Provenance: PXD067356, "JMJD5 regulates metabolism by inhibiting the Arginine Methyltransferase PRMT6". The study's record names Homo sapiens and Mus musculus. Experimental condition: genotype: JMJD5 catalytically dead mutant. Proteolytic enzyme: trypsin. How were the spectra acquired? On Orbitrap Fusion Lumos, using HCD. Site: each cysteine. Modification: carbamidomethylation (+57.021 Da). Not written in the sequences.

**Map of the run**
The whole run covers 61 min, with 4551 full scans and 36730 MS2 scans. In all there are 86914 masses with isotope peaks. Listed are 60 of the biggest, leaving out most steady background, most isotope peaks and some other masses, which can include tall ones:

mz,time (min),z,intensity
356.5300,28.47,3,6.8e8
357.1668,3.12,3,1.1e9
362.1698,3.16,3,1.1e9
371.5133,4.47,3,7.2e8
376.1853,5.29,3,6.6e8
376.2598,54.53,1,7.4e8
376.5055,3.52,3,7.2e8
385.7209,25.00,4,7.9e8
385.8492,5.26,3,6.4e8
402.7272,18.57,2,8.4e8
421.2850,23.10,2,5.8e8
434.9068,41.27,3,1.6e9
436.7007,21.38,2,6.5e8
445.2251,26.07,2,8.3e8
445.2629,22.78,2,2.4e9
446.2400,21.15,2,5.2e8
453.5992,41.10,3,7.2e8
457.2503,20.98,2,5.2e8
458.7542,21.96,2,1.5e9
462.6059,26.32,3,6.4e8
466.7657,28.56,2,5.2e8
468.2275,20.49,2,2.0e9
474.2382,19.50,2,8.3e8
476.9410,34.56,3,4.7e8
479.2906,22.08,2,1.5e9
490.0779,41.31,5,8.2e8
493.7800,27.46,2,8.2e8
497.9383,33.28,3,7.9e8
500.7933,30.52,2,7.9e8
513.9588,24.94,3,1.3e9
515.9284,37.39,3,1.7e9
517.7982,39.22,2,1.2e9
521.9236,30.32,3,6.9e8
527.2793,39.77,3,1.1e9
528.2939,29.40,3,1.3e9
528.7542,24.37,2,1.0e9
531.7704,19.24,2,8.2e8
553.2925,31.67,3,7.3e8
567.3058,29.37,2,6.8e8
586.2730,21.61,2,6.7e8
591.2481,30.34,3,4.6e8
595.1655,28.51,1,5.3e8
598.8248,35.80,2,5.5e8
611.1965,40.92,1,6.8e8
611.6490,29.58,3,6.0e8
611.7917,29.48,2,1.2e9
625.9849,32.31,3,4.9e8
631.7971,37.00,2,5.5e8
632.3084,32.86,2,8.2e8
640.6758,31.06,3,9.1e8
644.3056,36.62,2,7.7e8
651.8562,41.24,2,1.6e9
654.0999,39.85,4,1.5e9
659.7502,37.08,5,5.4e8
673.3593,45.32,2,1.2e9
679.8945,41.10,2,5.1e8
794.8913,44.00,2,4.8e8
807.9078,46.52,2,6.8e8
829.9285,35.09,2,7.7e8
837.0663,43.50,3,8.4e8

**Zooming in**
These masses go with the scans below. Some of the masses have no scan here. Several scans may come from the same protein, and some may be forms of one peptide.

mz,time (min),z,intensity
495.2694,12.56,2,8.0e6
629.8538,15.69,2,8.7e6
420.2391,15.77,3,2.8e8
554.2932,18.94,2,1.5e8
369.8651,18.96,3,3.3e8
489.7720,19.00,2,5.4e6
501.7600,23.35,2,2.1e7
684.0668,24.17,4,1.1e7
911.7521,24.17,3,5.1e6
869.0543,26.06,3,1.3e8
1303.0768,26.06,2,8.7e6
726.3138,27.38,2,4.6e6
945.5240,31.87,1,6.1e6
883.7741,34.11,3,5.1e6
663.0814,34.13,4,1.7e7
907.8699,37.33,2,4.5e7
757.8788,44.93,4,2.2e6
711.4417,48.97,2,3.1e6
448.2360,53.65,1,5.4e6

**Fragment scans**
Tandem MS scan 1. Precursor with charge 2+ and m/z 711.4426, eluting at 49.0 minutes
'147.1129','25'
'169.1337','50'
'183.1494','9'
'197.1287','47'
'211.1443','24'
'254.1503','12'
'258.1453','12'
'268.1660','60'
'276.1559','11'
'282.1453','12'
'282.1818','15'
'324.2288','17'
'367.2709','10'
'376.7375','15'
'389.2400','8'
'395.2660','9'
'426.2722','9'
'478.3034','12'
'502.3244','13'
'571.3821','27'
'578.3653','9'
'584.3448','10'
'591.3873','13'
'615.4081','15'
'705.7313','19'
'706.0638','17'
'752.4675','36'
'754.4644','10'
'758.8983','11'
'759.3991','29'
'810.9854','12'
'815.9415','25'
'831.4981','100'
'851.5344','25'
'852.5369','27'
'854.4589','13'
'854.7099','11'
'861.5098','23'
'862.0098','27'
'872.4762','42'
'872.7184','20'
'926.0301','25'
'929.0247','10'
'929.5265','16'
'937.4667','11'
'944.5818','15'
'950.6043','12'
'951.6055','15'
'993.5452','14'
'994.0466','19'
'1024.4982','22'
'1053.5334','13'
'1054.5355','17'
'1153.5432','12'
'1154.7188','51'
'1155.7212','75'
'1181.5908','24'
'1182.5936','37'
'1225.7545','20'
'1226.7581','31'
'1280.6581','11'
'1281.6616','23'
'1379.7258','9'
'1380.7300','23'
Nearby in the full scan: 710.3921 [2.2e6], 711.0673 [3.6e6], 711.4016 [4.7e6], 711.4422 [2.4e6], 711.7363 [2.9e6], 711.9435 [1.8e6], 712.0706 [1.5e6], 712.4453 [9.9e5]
Sequence: PVAPLIPYPLITK - high, 99%
Fragment ions: 147.1129 -> y1; 169.1337 -> a2; 197.1287 -> b2; 268.1660 -> b3; 282.1818 -> APL internal; 324.2288 -> PLI internal; 395.2660 -> APLI internal; 478.3034 -> b5; 571.3821 -> y5; 584.3448 -> PLIPY internal; 591.3873 -> b6; 831.4981 -> y7; 944.5818 -> y8; 1154.7188 -> y10; 1225.7545 -> y11

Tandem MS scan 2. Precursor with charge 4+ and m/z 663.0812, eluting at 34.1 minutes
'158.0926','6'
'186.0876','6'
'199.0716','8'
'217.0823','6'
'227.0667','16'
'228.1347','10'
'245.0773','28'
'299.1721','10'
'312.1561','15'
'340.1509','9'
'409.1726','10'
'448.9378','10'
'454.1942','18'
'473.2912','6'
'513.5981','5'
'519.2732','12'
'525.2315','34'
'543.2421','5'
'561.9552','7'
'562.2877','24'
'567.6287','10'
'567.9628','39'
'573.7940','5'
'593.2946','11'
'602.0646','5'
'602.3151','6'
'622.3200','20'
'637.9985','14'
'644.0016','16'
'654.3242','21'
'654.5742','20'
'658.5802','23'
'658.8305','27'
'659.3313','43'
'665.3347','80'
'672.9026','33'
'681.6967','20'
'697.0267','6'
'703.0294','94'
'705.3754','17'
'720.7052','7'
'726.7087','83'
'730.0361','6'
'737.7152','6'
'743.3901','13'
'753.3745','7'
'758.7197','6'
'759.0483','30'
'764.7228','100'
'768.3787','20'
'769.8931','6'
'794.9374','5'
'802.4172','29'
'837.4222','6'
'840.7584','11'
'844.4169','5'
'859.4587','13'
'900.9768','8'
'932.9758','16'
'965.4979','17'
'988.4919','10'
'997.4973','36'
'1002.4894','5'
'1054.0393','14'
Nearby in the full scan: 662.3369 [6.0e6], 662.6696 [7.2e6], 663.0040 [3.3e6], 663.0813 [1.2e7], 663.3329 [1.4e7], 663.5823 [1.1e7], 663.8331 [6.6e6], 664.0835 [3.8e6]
Sequence: EDINAIEM(ox)EEDKRDLISREISK - high, 99%
Fragment ions: 158.0926 -> NA-CO internal; 186.0876 -> NA internal; 217.0823 -> a2; 227.0667 -> b2-H2O; 228.1347 -> IN internal; 245.0773 -> b2; 299.1721 -> INA internal; 340.1509 -> b3-H2O; 448.9378 -> y11^3; 454.1942 -> b4-H2O; 473.2912 -> y8^2; 525.2315 -> b5-H2O; 543.2421 -> b5; 573.7940 -> y19^4; 602.0646 -> y20^4; 602.3151 -> y20^4 isotope; 622.3200 -> y15^3; 658.5802 -> prec-H2O^4; 658.8305 -> prec-NH3^4; 665.3347 -> y16^3; 672.9026 -> y11^2; 703.0294 -> y17^3; 726.7087 -> y18^3; 764.7228 -> y19^3; 794.9374 -> y13^2; 802.4172 -> y20^3; 840.7584 -> y21^3; 859.4587 -> y14^2; 900.9768 -> y15-CH4SO^2; 932.9758 -> y15^2; 965.4979 -> y16-CH4SO^2; 988.4919 -> y16-H2O^2; 997.4973 -> y16^2; 1054.0393 -> y17^2

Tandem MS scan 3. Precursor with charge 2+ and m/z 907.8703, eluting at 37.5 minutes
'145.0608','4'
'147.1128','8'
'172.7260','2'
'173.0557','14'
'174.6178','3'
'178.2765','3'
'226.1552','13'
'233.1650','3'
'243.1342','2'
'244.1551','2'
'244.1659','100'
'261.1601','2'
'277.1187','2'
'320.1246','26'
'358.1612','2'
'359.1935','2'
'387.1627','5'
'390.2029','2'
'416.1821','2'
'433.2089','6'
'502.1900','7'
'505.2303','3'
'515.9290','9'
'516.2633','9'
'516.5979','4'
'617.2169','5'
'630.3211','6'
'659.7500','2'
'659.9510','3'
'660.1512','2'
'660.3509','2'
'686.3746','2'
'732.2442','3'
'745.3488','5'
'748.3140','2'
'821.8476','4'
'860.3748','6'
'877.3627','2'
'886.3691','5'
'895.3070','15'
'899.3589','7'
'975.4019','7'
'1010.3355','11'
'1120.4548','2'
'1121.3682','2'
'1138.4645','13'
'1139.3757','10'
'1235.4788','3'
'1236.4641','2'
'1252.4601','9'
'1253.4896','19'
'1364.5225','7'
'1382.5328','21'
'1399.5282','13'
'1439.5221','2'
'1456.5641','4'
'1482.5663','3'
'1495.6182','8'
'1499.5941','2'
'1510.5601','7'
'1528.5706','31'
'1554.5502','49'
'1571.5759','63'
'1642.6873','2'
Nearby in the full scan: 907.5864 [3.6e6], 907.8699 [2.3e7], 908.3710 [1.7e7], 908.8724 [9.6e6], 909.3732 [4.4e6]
Sequence: (carb)-EFLEDYDDDRDDPK - fairly high, 90%
Fragment ions: 145.0608 -> a1; 147.1128 -> y1; 173.0557 -> b1; 226.1552 -> y2-H2O; 233.1650 -> FL-CO internal; 243.1342 -> LE internal; 244.1659 -> y2; 261.1601 -> FL internal; 320.1246 -> b2; 358.1612 -> LED internal; 359.1935 -> y3; 387.1627 -> DDR internal; 390.2029 -> FLE internal; 433.2089 -> b3; 502.1900 -> DDDR internal; 505.2303 -> FLED internal; 630.3211 -> y5; 745.3488 -> y6; 748.3140 -> y12^2; 821.8476 -> y13^2; 860.3748 -> y7; 899.3589 -> prec-NH3^2; 975.4019 -> y8; 1120.4548 -> y9-H2O; 1138.4645 -> y9; 1235.4788 -> y10-H2O; 1236.4641 -> y10-NH3; 1253.4896 -> y10; 1364.5225 -> y11-H2O; 1382.5328 -> y11; 1439.5221 -> b11-NH3; 1495.6182 -> y12; 1554.5502 -> b12-NH3; 1571.5759 -> b12; 1642.6873 -> y13

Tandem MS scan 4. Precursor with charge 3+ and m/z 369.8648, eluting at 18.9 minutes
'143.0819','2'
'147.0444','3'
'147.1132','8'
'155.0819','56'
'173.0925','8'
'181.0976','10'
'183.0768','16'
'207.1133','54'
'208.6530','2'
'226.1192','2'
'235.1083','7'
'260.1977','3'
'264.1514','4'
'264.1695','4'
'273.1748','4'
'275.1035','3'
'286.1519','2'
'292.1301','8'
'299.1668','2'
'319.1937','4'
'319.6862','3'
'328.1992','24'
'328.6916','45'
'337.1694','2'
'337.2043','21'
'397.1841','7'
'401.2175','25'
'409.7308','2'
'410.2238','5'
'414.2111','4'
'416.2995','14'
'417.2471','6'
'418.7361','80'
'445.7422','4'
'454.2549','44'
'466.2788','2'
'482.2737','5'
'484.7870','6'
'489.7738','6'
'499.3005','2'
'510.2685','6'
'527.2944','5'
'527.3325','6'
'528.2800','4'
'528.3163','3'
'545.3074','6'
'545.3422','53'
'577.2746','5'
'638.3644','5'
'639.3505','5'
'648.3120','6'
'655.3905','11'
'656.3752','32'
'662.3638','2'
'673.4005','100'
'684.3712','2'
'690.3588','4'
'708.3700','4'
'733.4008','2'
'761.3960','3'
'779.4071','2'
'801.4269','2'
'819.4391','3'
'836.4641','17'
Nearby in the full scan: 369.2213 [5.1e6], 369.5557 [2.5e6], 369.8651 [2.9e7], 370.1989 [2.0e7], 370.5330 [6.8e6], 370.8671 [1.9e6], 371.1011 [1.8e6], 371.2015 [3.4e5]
Sequence: EAAYQERLK - high, 99%
Fragment ions: 143.0819 -> AA internal; 147.1132 -> y1; 173.0925 -> a2; 183.0768 -> b2-H2O; 207.1133 -> AY-CO internal; 208.6530 -> y3^2; 235.1083 -> AY internal; 260.1977 -> y2; 264.1695 -> y4-H2O^2; 273.1748 -> y4^2; 286.1519 -> ER internal; 292.1301 -> YQ internal; 328.1992 -> y5-H2O^2; 328.6916 -> y5-NH3^2; 337.2043 -> y5^2; 409.7308 -> y6-H2O^2; 410.2238 -> y6-NH3^2; 414.2111 -> QER internal; 416.2995 -> y3; 418.7361 -> y6^2; 445.7422 -> y7-NH3^2; 454.2549 -> y7^2; 489.7738 -> y8^2; 527.2944 -> QERL internal; 527.3325 -> y4-H2O; 528.3163 -> y4-NH3; 545.3422 -> y4; 577.2746 -> YQER internal; 655.3905 -> y5-H2O; 656.3752 -> y5-NH3; 673.4005 -> y5; 819.4391 -> y6-NH3; 836.4641 -> y6

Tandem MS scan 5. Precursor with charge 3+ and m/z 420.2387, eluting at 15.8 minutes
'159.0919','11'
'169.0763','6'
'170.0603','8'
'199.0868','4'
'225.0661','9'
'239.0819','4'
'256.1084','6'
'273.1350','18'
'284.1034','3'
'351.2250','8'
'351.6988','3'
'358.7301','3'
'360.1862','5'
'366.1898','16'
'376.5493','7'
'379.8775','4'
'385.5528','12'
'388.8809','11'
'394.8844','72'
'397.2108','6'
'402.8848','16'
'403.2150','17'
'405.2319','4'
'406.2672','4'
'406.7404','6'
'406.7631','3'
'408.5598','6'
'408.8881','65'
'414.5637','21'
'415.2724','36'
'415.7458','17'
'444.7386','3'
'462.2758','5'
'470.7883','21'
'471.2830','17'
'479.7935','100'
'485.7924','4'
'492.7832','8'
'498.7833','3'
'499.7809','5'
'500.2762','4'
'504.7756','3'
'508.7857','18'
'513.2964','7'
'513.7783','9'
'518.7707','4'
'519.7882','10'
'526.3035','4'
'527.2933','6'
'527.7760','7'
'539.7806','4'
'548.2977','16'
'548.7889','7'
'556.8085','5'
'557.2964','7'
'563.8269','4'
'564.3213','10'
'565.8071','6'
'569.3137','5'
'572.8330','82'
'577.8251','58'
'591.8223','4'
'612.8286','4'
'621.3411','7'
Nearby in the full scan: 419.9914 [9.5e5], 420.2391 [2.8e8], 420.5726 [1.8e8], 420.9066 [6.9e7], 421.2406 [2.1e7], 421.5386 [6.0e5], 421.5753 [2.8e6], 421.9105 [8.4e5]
Sequence: NWEIRERKK - high, 99%
Fragment ions: 159.0919 -> imm W; 273.1350 -> a2; 284.1034 -> b2-NH3; 358.7301 -> y5^2; 406.2672 -> y6-H2O^2; 406.7631 -> y6-NH3^2; 414.5637 -> prec-NH3^3; 415.2724 -> y6^2; 470.7883 -> y7-H2O^2; 471.2830 -> y7-NH3^2; 479.7935 -> y7^2; 563.8269 -> y8-H2O^2; 564.3213 -> y8-NH3^2; 572.8330 -> y8^2

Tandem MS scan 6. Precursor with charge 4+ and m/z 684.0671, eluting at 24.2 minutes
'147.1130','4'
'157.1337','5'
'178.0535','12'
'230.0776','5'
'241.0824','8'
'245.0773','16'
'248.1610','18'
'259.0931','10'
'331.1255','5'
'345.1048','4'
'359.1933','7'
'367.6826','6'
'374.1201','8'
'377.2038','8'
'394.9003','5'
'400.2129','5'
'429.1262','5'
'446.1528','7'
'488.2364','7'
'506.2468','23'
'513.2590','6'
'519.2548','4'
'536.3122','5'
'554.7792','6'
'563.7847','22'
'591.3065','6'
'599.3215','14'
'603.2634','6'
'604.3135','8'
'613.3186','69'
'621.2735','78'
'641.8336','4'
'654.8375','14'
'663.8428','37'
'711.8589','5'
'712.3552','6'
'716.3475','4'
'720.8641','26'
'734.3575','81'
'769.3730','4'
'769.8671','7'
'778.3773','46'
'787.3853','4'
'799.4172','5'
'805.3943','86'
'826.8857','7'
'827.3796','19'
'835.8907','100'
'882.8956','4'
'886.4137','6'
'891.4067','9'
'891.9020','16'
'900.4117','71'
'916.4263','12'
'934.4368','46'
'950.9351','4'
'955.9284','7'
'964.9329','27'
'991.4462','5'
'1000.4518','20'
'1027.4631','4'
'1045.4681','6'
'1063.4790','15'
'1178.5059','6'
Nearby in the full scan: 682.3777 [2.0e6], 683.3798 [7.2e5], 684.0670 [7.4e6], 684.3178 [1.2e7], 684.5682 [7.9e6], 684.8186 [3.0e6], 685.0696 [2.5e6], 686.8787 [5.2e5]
Sequence: KASNGNARPETVTNDDEEALDEETK - high, 99%
Fragment ions: 147.1130 -> y1; 230.0776 -> ND internal; 241.0824 -> EE-H2O internal; 245.0773 -> DE internal; 248.1610 -> y2; 259.0931 -> EE internal; 331.1255 -> TND internal; 345.1048 -> NDD internal; 359.1933 -> y3-H2O; 367.6826 -> y6^2; 374.1201 -> DEE internal; 377.2038 -> y3; 400.2129 -> b8^2; 446.1528 -> TNDD internal; 488.2364 -> y4-H2O; 506.2468 -> y4; 513.2590 -> b10^2; 519.2548 -> b15^3; 554.7792 -> b11-H2O^2; 563.7847 -> b11^2; 603.2634 -> y5-H2O; 604.3135 -> b12-H2O^2; 613.3186 -> b12^2; 621.2735 -> y5; 654.8375 -> b13-H2O^2; 663.8428 -> b13^2; 711.8589 -> b14-H2O^2; 712.3552 -> b14-NH3^2; 716.3475 -> y6-H2O; 720.8641 -> b14^2; 734.3575 -> y6; 769.3730 -> b15-H2O^2; 769.8671 -> b15-NH3^2; 778.3773 -> b15^2; 787.3853 -> y7-H2O; 799.4172 -> b8; 805.3943 -> y7; 826.8857 -> b16-H2O^2; 827.3796 -> b16-NH3^2; 835.8907 -> b16^2; 891.4067 -> b17-H2O^2; 891.9020 -> b17-NH3^2; 900.4117 -> b17^2; 916.4263 -> y8-H2O; 934.4368 -> y8; 955.9284 -> b18-H2O^2; 964.9329 -> b18^2; 991.4462 -> b19-H2O^2; 1000.4518 -> b19^2; 1045.4681 -> y9-H2O; 1063.4790 -> y9; 1178.5059 -> y10

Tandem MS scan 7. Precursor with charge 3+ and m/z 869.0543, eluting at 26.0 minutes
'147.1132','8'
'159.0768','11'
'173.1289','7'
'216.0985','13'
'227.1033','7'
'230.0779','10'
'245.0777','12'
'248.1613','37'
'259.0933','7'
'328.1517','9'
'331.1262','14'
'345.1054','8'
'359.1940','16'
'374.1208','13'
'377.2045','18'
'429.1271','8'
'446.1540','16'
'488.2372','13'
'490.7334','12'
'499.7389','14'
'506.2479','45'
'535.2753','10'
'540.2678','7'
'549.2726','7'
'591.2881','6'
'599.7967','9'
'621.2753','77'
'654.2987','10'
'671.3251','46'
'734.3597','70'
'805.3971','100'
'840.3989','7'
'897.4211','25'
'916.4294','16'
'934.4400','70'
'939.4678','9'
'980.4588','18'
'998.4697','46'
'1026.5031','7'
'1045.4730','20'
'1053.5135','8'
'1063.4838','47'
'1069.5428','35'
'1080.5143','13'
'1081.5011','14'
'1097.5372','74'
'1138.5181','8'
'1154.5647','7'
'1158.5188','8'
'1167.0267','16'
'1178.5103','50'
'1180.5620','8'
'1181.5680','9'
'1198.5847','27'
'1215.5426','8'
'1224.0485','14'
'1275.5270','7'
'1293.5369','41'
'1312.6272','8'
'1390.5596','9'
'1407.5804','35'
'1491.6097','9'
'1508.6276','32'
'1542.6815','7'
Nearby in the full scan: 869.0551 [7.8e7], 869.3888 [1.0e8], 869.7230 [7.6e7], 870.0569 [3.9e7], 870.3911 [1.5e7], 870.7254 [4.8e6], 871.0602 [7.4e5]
Relative to scan 6, the neutral mass is about 128.10 Da lighter. The peaks in common include that scan's y3, y4, y5, y6, y7, y8, y9 and y10. Shifted by that mass, divided by the ion's charge: scan 6's b8 to 671.3251 (b7 here), b11^2 to 499.7389 (b10^2 here), b12^2 to 549.2726 (b11^2 here), b13^2 to 599.7967 (b12^2 here).
Sequence: ASNGNARPETVTNDDEEALDEETK - high, 99%
Fragment ions: 147.1132 -> y1; 159.0768 -> b2; 216.0985 -> TN internal; 227.1033 -> PE internal; 230.0779 -> ND internal; 245.0777 -> DE internal; 248.1613 -> y2; 259.0933 -> EE internal; 328.1517 -> PET internal; 331.1262 -> TND internal; 345.1054 -> NDD internal; 359.1940 -> y3-H2O; 374.1208 -> DEE internal; 377.2045 -> y3; 446.1540 -> TNDD internal; 488.2372 -> y4-H2O; 490.7334 -> b10-H2O^2; 499.7389 -> b10^2; 506.2479 -> y4; 540.2678 -> b11-H2O^2; 549.2726 -> b11^2; 591.2881 -> b12-NH3^2; 599.7967 -> b12^2; 621.2753 -> y5; 654.2987 -> b7-NH3; 671.3251 -> b7; 734.3597 -> y6; 805.3971 -> y7; 897.4211 -> b9; 916.4294 -> y8-H2O; 934.4400 -> y8; 980.4588 -> b10-H2O; 998.4697 -> b10; 1045.4730 -> y9-H2O; 1063.4838 -> y9; 1069.5428 -> a11; 1080.5143 -> b11-NH3; 1081.5011 -> y19^2; 1097.5372 -> b11; 1138.5181 -> y20^2; 1158.5188 -> y21-NH3^2; 1167.0267 -> y21^2; 1178.5103 -> y10; 1181.5680 -> b12-NH3; 1198.5847 -> b12; 1215.5426 -> y22-NH3^2; 1224.0485 -> y22^2; 1275.5270 -> y11-H2O; 1293.5369 -> y11; 1312.6272 -> b13; 1390.5596 -> y12-NH3; 1407.5804 -> y12; 1491.6097 -> y13-NH3; 1508.6276 -> y13; 1542.6815 -> b15

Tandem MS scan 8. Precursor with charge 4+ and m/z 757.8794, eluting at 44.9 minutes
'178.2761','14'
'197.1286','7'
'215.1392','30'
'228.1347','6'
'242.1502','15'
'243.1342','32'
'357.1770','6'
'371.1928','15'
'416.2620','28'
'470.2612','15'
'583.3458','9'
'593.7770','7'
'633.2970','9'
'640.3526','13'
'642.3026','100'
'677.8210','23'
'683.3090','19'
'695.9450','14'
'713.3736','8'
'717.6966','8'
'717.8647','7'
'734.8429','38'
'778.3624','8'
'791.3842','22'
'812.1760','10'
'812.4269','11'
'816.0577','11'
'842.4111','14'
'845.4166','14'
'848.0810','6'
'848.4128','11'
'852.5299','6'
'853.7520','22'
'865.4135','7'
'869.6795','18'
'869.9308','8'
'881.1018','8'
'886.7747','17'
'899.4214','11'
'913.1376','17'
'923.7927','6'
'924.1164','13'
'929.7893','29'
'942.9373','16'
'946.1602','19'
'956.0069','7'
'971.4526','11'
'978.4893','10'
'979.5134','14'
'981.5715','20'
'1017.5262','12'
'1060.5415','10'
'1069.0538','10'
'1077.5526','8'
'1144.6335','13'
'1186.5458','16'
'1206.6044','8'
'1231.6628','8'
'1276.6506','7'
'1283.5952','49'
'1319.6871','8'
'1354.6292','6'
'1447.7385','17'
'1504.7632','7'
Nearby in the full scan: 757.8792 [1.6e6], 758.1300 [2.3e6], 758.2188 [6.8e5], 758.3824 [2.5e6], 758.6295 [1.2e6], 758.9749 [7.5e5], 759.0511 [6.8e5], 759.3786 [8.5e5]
Sequence: GAIEVLIREYSSELNAPSQESDSHP(ox)RK - low, 50% or GAIEVLIREYSSELNAPSQESDSH(ox)PRK - very low, 5%
The fragments leave the site open.
Fragment ions for the first candidate: 215.1392 -> IE-CO internal; 228.1347 -> LN internal; 242.1502 -> b3; 243.1342 -> IE internal; 357.1770 -> ELN internal; 371.1928 -> b4; 416.2620 -> y3; 470.2612 -> b5; 583.3458 -> b6; 593.7770 -> y10^2; 633.2970 -> y11-H2O^2; 640.3526 -> y5; 642.3026 -> y11^2; 677.8210 -> y12^2; 683.3090 -> y18^3; 734.8429 -> y13^2; 778.3624 -> y20^3; 791.3842 -> y14^2; 816.0577 -> y21^3; 842.4111 -> y7; 852.5299 -> b8; 853.7520 -> y22^3; 886.7747 -> y23^3; 899.4214 -> y16^2; 929.7893 -> y24^3; 942.9373 -> y17^2; 971.4526 -> y8; 981.5715 -> b9; 1144.6335 -> b10; 1186.5458 -> y10; 1231.6628 -> b11; 1283.5952 -> y11; 1354.6292 -> y12; 1447.7385 -> b13

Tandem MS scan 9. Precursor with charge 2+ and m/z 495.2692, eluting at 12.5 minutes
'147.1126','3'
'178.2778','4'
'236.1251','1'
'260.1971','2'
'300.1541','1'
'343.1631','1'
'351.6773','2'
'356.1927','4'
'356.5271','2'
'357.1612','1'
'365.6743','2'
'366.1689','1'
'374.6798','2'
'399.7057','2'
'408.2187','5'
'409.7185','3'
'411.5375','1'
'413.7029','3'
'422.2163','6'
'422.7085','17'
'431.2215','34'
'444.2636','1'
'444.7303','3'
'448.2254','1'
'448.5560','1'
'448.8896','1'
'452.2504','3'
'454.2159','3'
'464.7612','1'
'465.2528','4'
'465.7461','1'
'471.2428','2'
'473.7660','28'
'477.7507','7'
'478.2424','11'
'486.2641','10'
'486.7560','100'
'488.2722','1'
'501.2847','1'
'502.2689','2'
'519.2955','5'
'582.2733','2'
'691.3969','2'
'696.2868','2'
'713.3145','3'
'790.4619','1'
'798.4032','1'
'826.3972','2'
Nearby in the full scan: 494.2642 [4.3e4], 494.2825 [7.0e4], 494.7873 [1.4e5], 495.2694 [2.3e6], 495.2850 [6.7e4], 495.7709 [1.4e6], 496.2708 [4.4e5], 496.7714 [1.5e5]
Sequence: (carb)-RRDQMIK - fairly high, 85%
Fragment ions: 147.1126 -> y1; 260.1971 -> y2; 300.1541 -> b4^2; 357.1612 -> b5-NH3^2; 365.6743 -> b5^2; 413.7029 -> b6-NH3^2; 422.2163 -> b6^2; 454.2159 -> b3-NH3; 471.2428 -> b3; 486.2641 -> prec-H2O^2; 486.7560 -> prec-NH3^2; 501.2847 -> y4-H2O; 502.2689 -> y4-NH3; 519.2955 -> y4; 582.2733 -> b4-NH3; 713.3145 -> b5-NH3; 826.3972 -> b6-NH3

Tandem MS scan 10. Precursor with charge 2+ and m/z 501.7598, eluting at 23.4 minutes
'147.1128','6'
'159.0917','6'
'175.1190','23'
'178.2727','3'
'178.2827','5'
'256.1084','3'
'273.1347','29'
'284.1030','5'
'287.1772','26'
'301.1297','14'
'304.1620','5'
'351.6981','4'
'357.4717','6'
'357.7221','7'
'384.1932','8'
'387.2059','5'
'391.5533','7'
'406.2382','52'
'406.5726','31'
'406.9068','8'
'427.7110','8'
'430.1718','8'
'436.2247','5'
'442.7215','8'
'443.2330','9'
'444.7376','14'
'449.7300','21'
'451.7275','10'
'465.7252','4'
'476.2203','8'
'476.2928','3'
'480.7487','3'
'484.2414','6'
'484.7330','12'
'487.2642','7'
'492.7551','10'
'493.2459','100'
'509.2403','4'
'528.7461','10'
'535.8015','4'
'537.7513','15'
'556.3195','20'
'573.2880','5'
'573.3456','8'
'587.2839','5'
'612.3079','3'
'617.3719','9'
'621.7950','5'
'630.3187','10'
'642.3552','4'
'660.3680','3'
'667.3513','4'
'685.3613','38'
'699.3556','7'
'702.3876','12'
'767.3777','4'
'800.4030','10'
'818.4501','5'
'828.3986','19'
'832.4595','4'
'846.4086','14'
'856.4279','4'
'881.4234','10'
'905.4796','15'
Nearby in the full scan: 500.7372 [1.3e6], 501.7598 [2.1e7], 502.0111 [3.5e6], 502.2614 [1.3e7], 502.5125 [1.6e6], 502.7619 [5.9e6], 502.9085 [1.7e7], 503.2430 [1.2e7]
Against scan 5, this peptide measures about 256.19 Da lighter. Moved by the same mass, divided by the ion's charge: that scan's y6^2 to 287.1772 (y4^2 here), y7^2 to 351.6981 (y5^2 here), y8^2 to 444.7376 (y6^2 here).
Sequence: NWEIRER - high, 98%
Fragment ions: 159.0917 -> imm W; 175.1190 -> y1; 273.1347 -> a2; 284.1030 -> b2-NH3; 287.1772 -> y4^2; 301.1297 -> b2; 304.1620 -> y2; 351.6981 -> y5^2; 430.1718 -> b3; 436.2247 -> y6-NH3^2; 443.2330 -> y3-NH3; 444.7376 -> y6^2; 492.7551 -> prec-H2O^2; 493.2459 -> prec-NH3^2; 556.3195 -> y4-NH3; 573.3456 -> y4; 685.3613 -> y5-NH3; 699.3556 -> b5; 702.3876 -> y5; 800.4030 -> a6; 828.3986 -> b6
Likely co-fragmented peptide: RDSLASHYSGVSQNIRSK (4+, m/z 502.01): 147.1128 -> y1; 617.3719 -> y5; 630.3187 -> b6; 767.3777 -> b7; 832.4595 -> y7

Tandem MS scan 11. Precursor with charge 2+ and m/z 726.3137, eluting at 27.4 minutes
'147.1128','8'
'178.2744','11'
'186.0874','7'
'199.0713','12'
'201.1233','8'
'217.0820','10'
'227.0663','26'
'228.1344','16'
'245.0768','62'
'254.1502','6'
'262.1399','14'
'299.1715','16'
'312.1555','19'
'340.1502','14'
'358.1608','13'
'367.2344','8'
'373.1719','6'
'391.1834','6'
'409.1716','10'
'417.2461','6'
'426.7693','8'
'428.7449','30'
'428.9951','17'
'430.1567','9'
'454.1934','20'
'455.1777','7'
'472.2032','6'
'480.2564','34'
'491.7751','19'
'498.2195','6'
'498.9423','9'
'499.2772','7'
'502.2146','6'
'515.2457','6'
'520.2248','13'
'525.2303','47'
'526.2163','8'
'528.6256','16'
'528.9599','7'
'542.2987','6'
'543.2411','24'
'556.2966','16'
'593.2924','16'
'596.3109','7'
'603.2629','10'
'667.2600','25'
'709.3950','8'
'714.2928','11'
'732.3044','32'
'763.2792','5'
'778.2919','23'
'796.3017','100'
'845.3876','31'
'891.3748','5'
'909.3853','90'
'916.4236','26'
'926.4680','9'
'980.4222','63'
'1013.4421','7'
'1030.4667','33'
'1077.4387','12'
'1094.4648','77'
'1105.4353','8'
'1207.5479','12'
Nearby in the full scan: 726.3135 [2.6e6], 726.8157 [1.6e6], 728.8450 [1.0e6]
Sequence: EDINAIEM(ox)EEDK - high, 99%
Fragment ions: 147.1128 -> y1; 186.0874 -> NA internal; 217.0820 -> a2; 227.0663 -> b2-H2O; 228.1344 -> IN internal; 245.0768 -> b2; 262.1399 -> y2; 299.1715 -> INA internal; 340.1502 -> b3-H2O; 358.1608 -> b3; 373.1719 -> y3-H2O; 391.1834 -> y3; 454.1934 -> b4-H2O; 455.1777 -> b4-NH3; 472.2032 -> b4; 502.2146 -> y4-H2O; 515.2457 -> a5; 520.2248 -> y4; 525.2303 -> b5-H2O; 526.2163 -> b5-NH3; 543.2411 -> b5; 603.2629 -> y5-CH4SO; 667.2600 -> y5; 732.3044 -> y6-CH4SO; 778.2919 -> y6-H2O; 796.3017 -> y6; 845.3876 -> y7-CH4SO; 891.3748 -> y7-H2O; 909.3853 -> y7; 916.4236 -> y8-CH4SO; 980.4222 -> y8; 1030.4667 -> y9-CH4SO; 1077.4387 -> y9-NH3; 1094.4648 -> y9; 1207.5479 -> y10

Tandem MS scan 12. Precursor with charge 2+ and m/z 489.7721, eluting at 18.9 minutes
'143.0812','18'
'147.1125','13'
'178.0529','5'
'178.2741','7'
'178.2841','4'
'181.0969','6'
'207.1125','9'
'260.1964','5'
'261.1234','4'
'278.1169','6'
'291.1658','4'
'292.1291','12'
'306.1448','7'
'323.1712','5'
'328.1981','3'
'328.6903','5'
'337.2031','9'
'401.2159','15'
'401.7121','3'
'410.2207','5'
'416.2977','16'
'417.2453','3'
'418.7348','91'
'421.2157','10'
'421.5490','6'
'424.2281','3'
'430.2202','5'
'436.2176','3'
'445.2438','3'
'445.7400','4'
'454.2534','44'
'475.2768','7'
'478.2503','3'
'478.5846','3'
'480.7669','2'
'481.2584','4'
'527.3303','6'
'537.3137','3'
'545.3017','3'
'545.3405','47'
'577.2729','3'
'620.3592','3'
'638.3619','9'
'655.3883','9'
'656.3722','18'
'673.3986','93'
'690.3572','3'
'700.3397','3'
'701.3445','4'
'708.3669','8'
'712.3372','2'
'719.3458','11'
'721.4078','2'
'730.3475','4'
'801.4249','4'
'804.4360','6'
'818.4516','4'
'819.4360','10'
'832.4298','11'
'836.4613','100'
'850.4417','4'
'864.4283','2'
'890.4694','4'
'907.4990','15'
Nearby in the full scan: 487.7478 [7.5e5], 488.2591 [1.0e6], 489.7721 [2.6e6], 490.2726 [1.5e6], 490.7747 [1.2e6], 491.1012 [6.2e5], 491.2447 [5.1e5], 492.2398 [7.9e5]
Against scan 4, the neutral mass is about 129.04 Da lighter. Recurring here: that scan's y2, y3, y4, y5, y5^2, y6, y6^2 and y7^2.
Sequence: AAYQERLK - high, 99%
Fragment ions: 143.0812 -> b2; 147.1125 -> y1; 260.1964 -> y2; 292.1291 -> YQ internal; 306.1448 -> b3; 328.1981 -> y5-H2O^2; 328.6903 -> y5-NH3^2; 337.2031 -> y5^2; 410.2207 -> y6-NH3^2; 416.2977 -> y3; 418.7348 -> y6^2; 445.2438 -> y7-H2O^2; 445.7400 -> y7-NH3^2; 454.2534 -> y7^2; 480.7669 -> prec-H2O^2; 481.2584 -> prec-NH3^2; 527.3303 -> y4-H2O; 545.3405 -> y4; 577.2729 -> YQER internal; 655.3883 -> y5-H2O; 656.3722 -> y5-NH3; 673.3986 -> y5; 719.3458 -> b6; 804.4360 -> a7; 818.4516 -> y6-H2O; 819.4360 -> y6-NH3; 832.4298 -> b7; 836.4613 -> y6; 890.4694 -> y7-NH3; 907.4990 -> y7

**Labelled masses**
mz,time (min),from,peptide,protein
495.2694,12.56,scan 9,(carb)-RRDQMIK,RBM25
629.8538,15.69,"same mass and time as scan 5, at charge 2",NWEIRERKK,RBM25
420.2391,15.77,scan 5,NWEIRERKK,RBM25
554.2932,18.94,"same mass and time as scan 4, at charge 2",EAAYQERLK,RBM25
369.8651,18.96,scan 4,EAAYQERLK,RBM25
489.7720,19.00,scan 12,AAYQERLK,RBM25
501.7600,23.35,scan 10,NWEIRER,RBM25
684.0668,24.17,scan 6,KASNGNARPETVTNDDEEALDEETK,RBM25
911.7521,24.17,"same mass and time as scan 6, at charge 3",KASNGNARPETVTNDDEEALDEETK,RBM25
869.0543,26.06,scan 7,ASNGNARPETVTNDDEEALDEETK,RBM25
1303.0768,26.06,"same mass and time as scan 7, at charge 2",ASNGNARPETVTNDDEEALDEETK,RBM25
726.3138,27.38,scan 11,EDINAIEM(ox)EEDK,RBM25
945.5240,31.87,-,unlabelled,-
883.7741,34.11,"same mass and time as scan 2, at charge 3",EDINAIEM(ox)EEDKRDLISREISK,RBM25
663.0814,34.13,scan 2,EDINAIEM(ox)EEDKRDLISREISK,RBM25
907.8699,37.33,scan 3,(carb)-EFLEDYDDDRDDPK,RBM25
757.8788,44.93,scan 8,GAIEVLIREYSSELNAPSQESDSHP(ox)RK (only a guess),"RBM25, if the peptide is right"
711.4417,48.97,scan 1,PVAPLIPYPLITK,RBM25
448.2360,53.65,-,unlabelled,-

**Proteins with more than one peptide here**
- Scans 1, 2, 3, 4, 5, 6, 7, 9, 10, 11 and 12: 11 peptides of RNA-binding protein 25 (RBM25, P49756). These scans cover residues 177-208, 249-283, 454-471 and 498-511 of its 843 residues. Scan 8 may belong here too.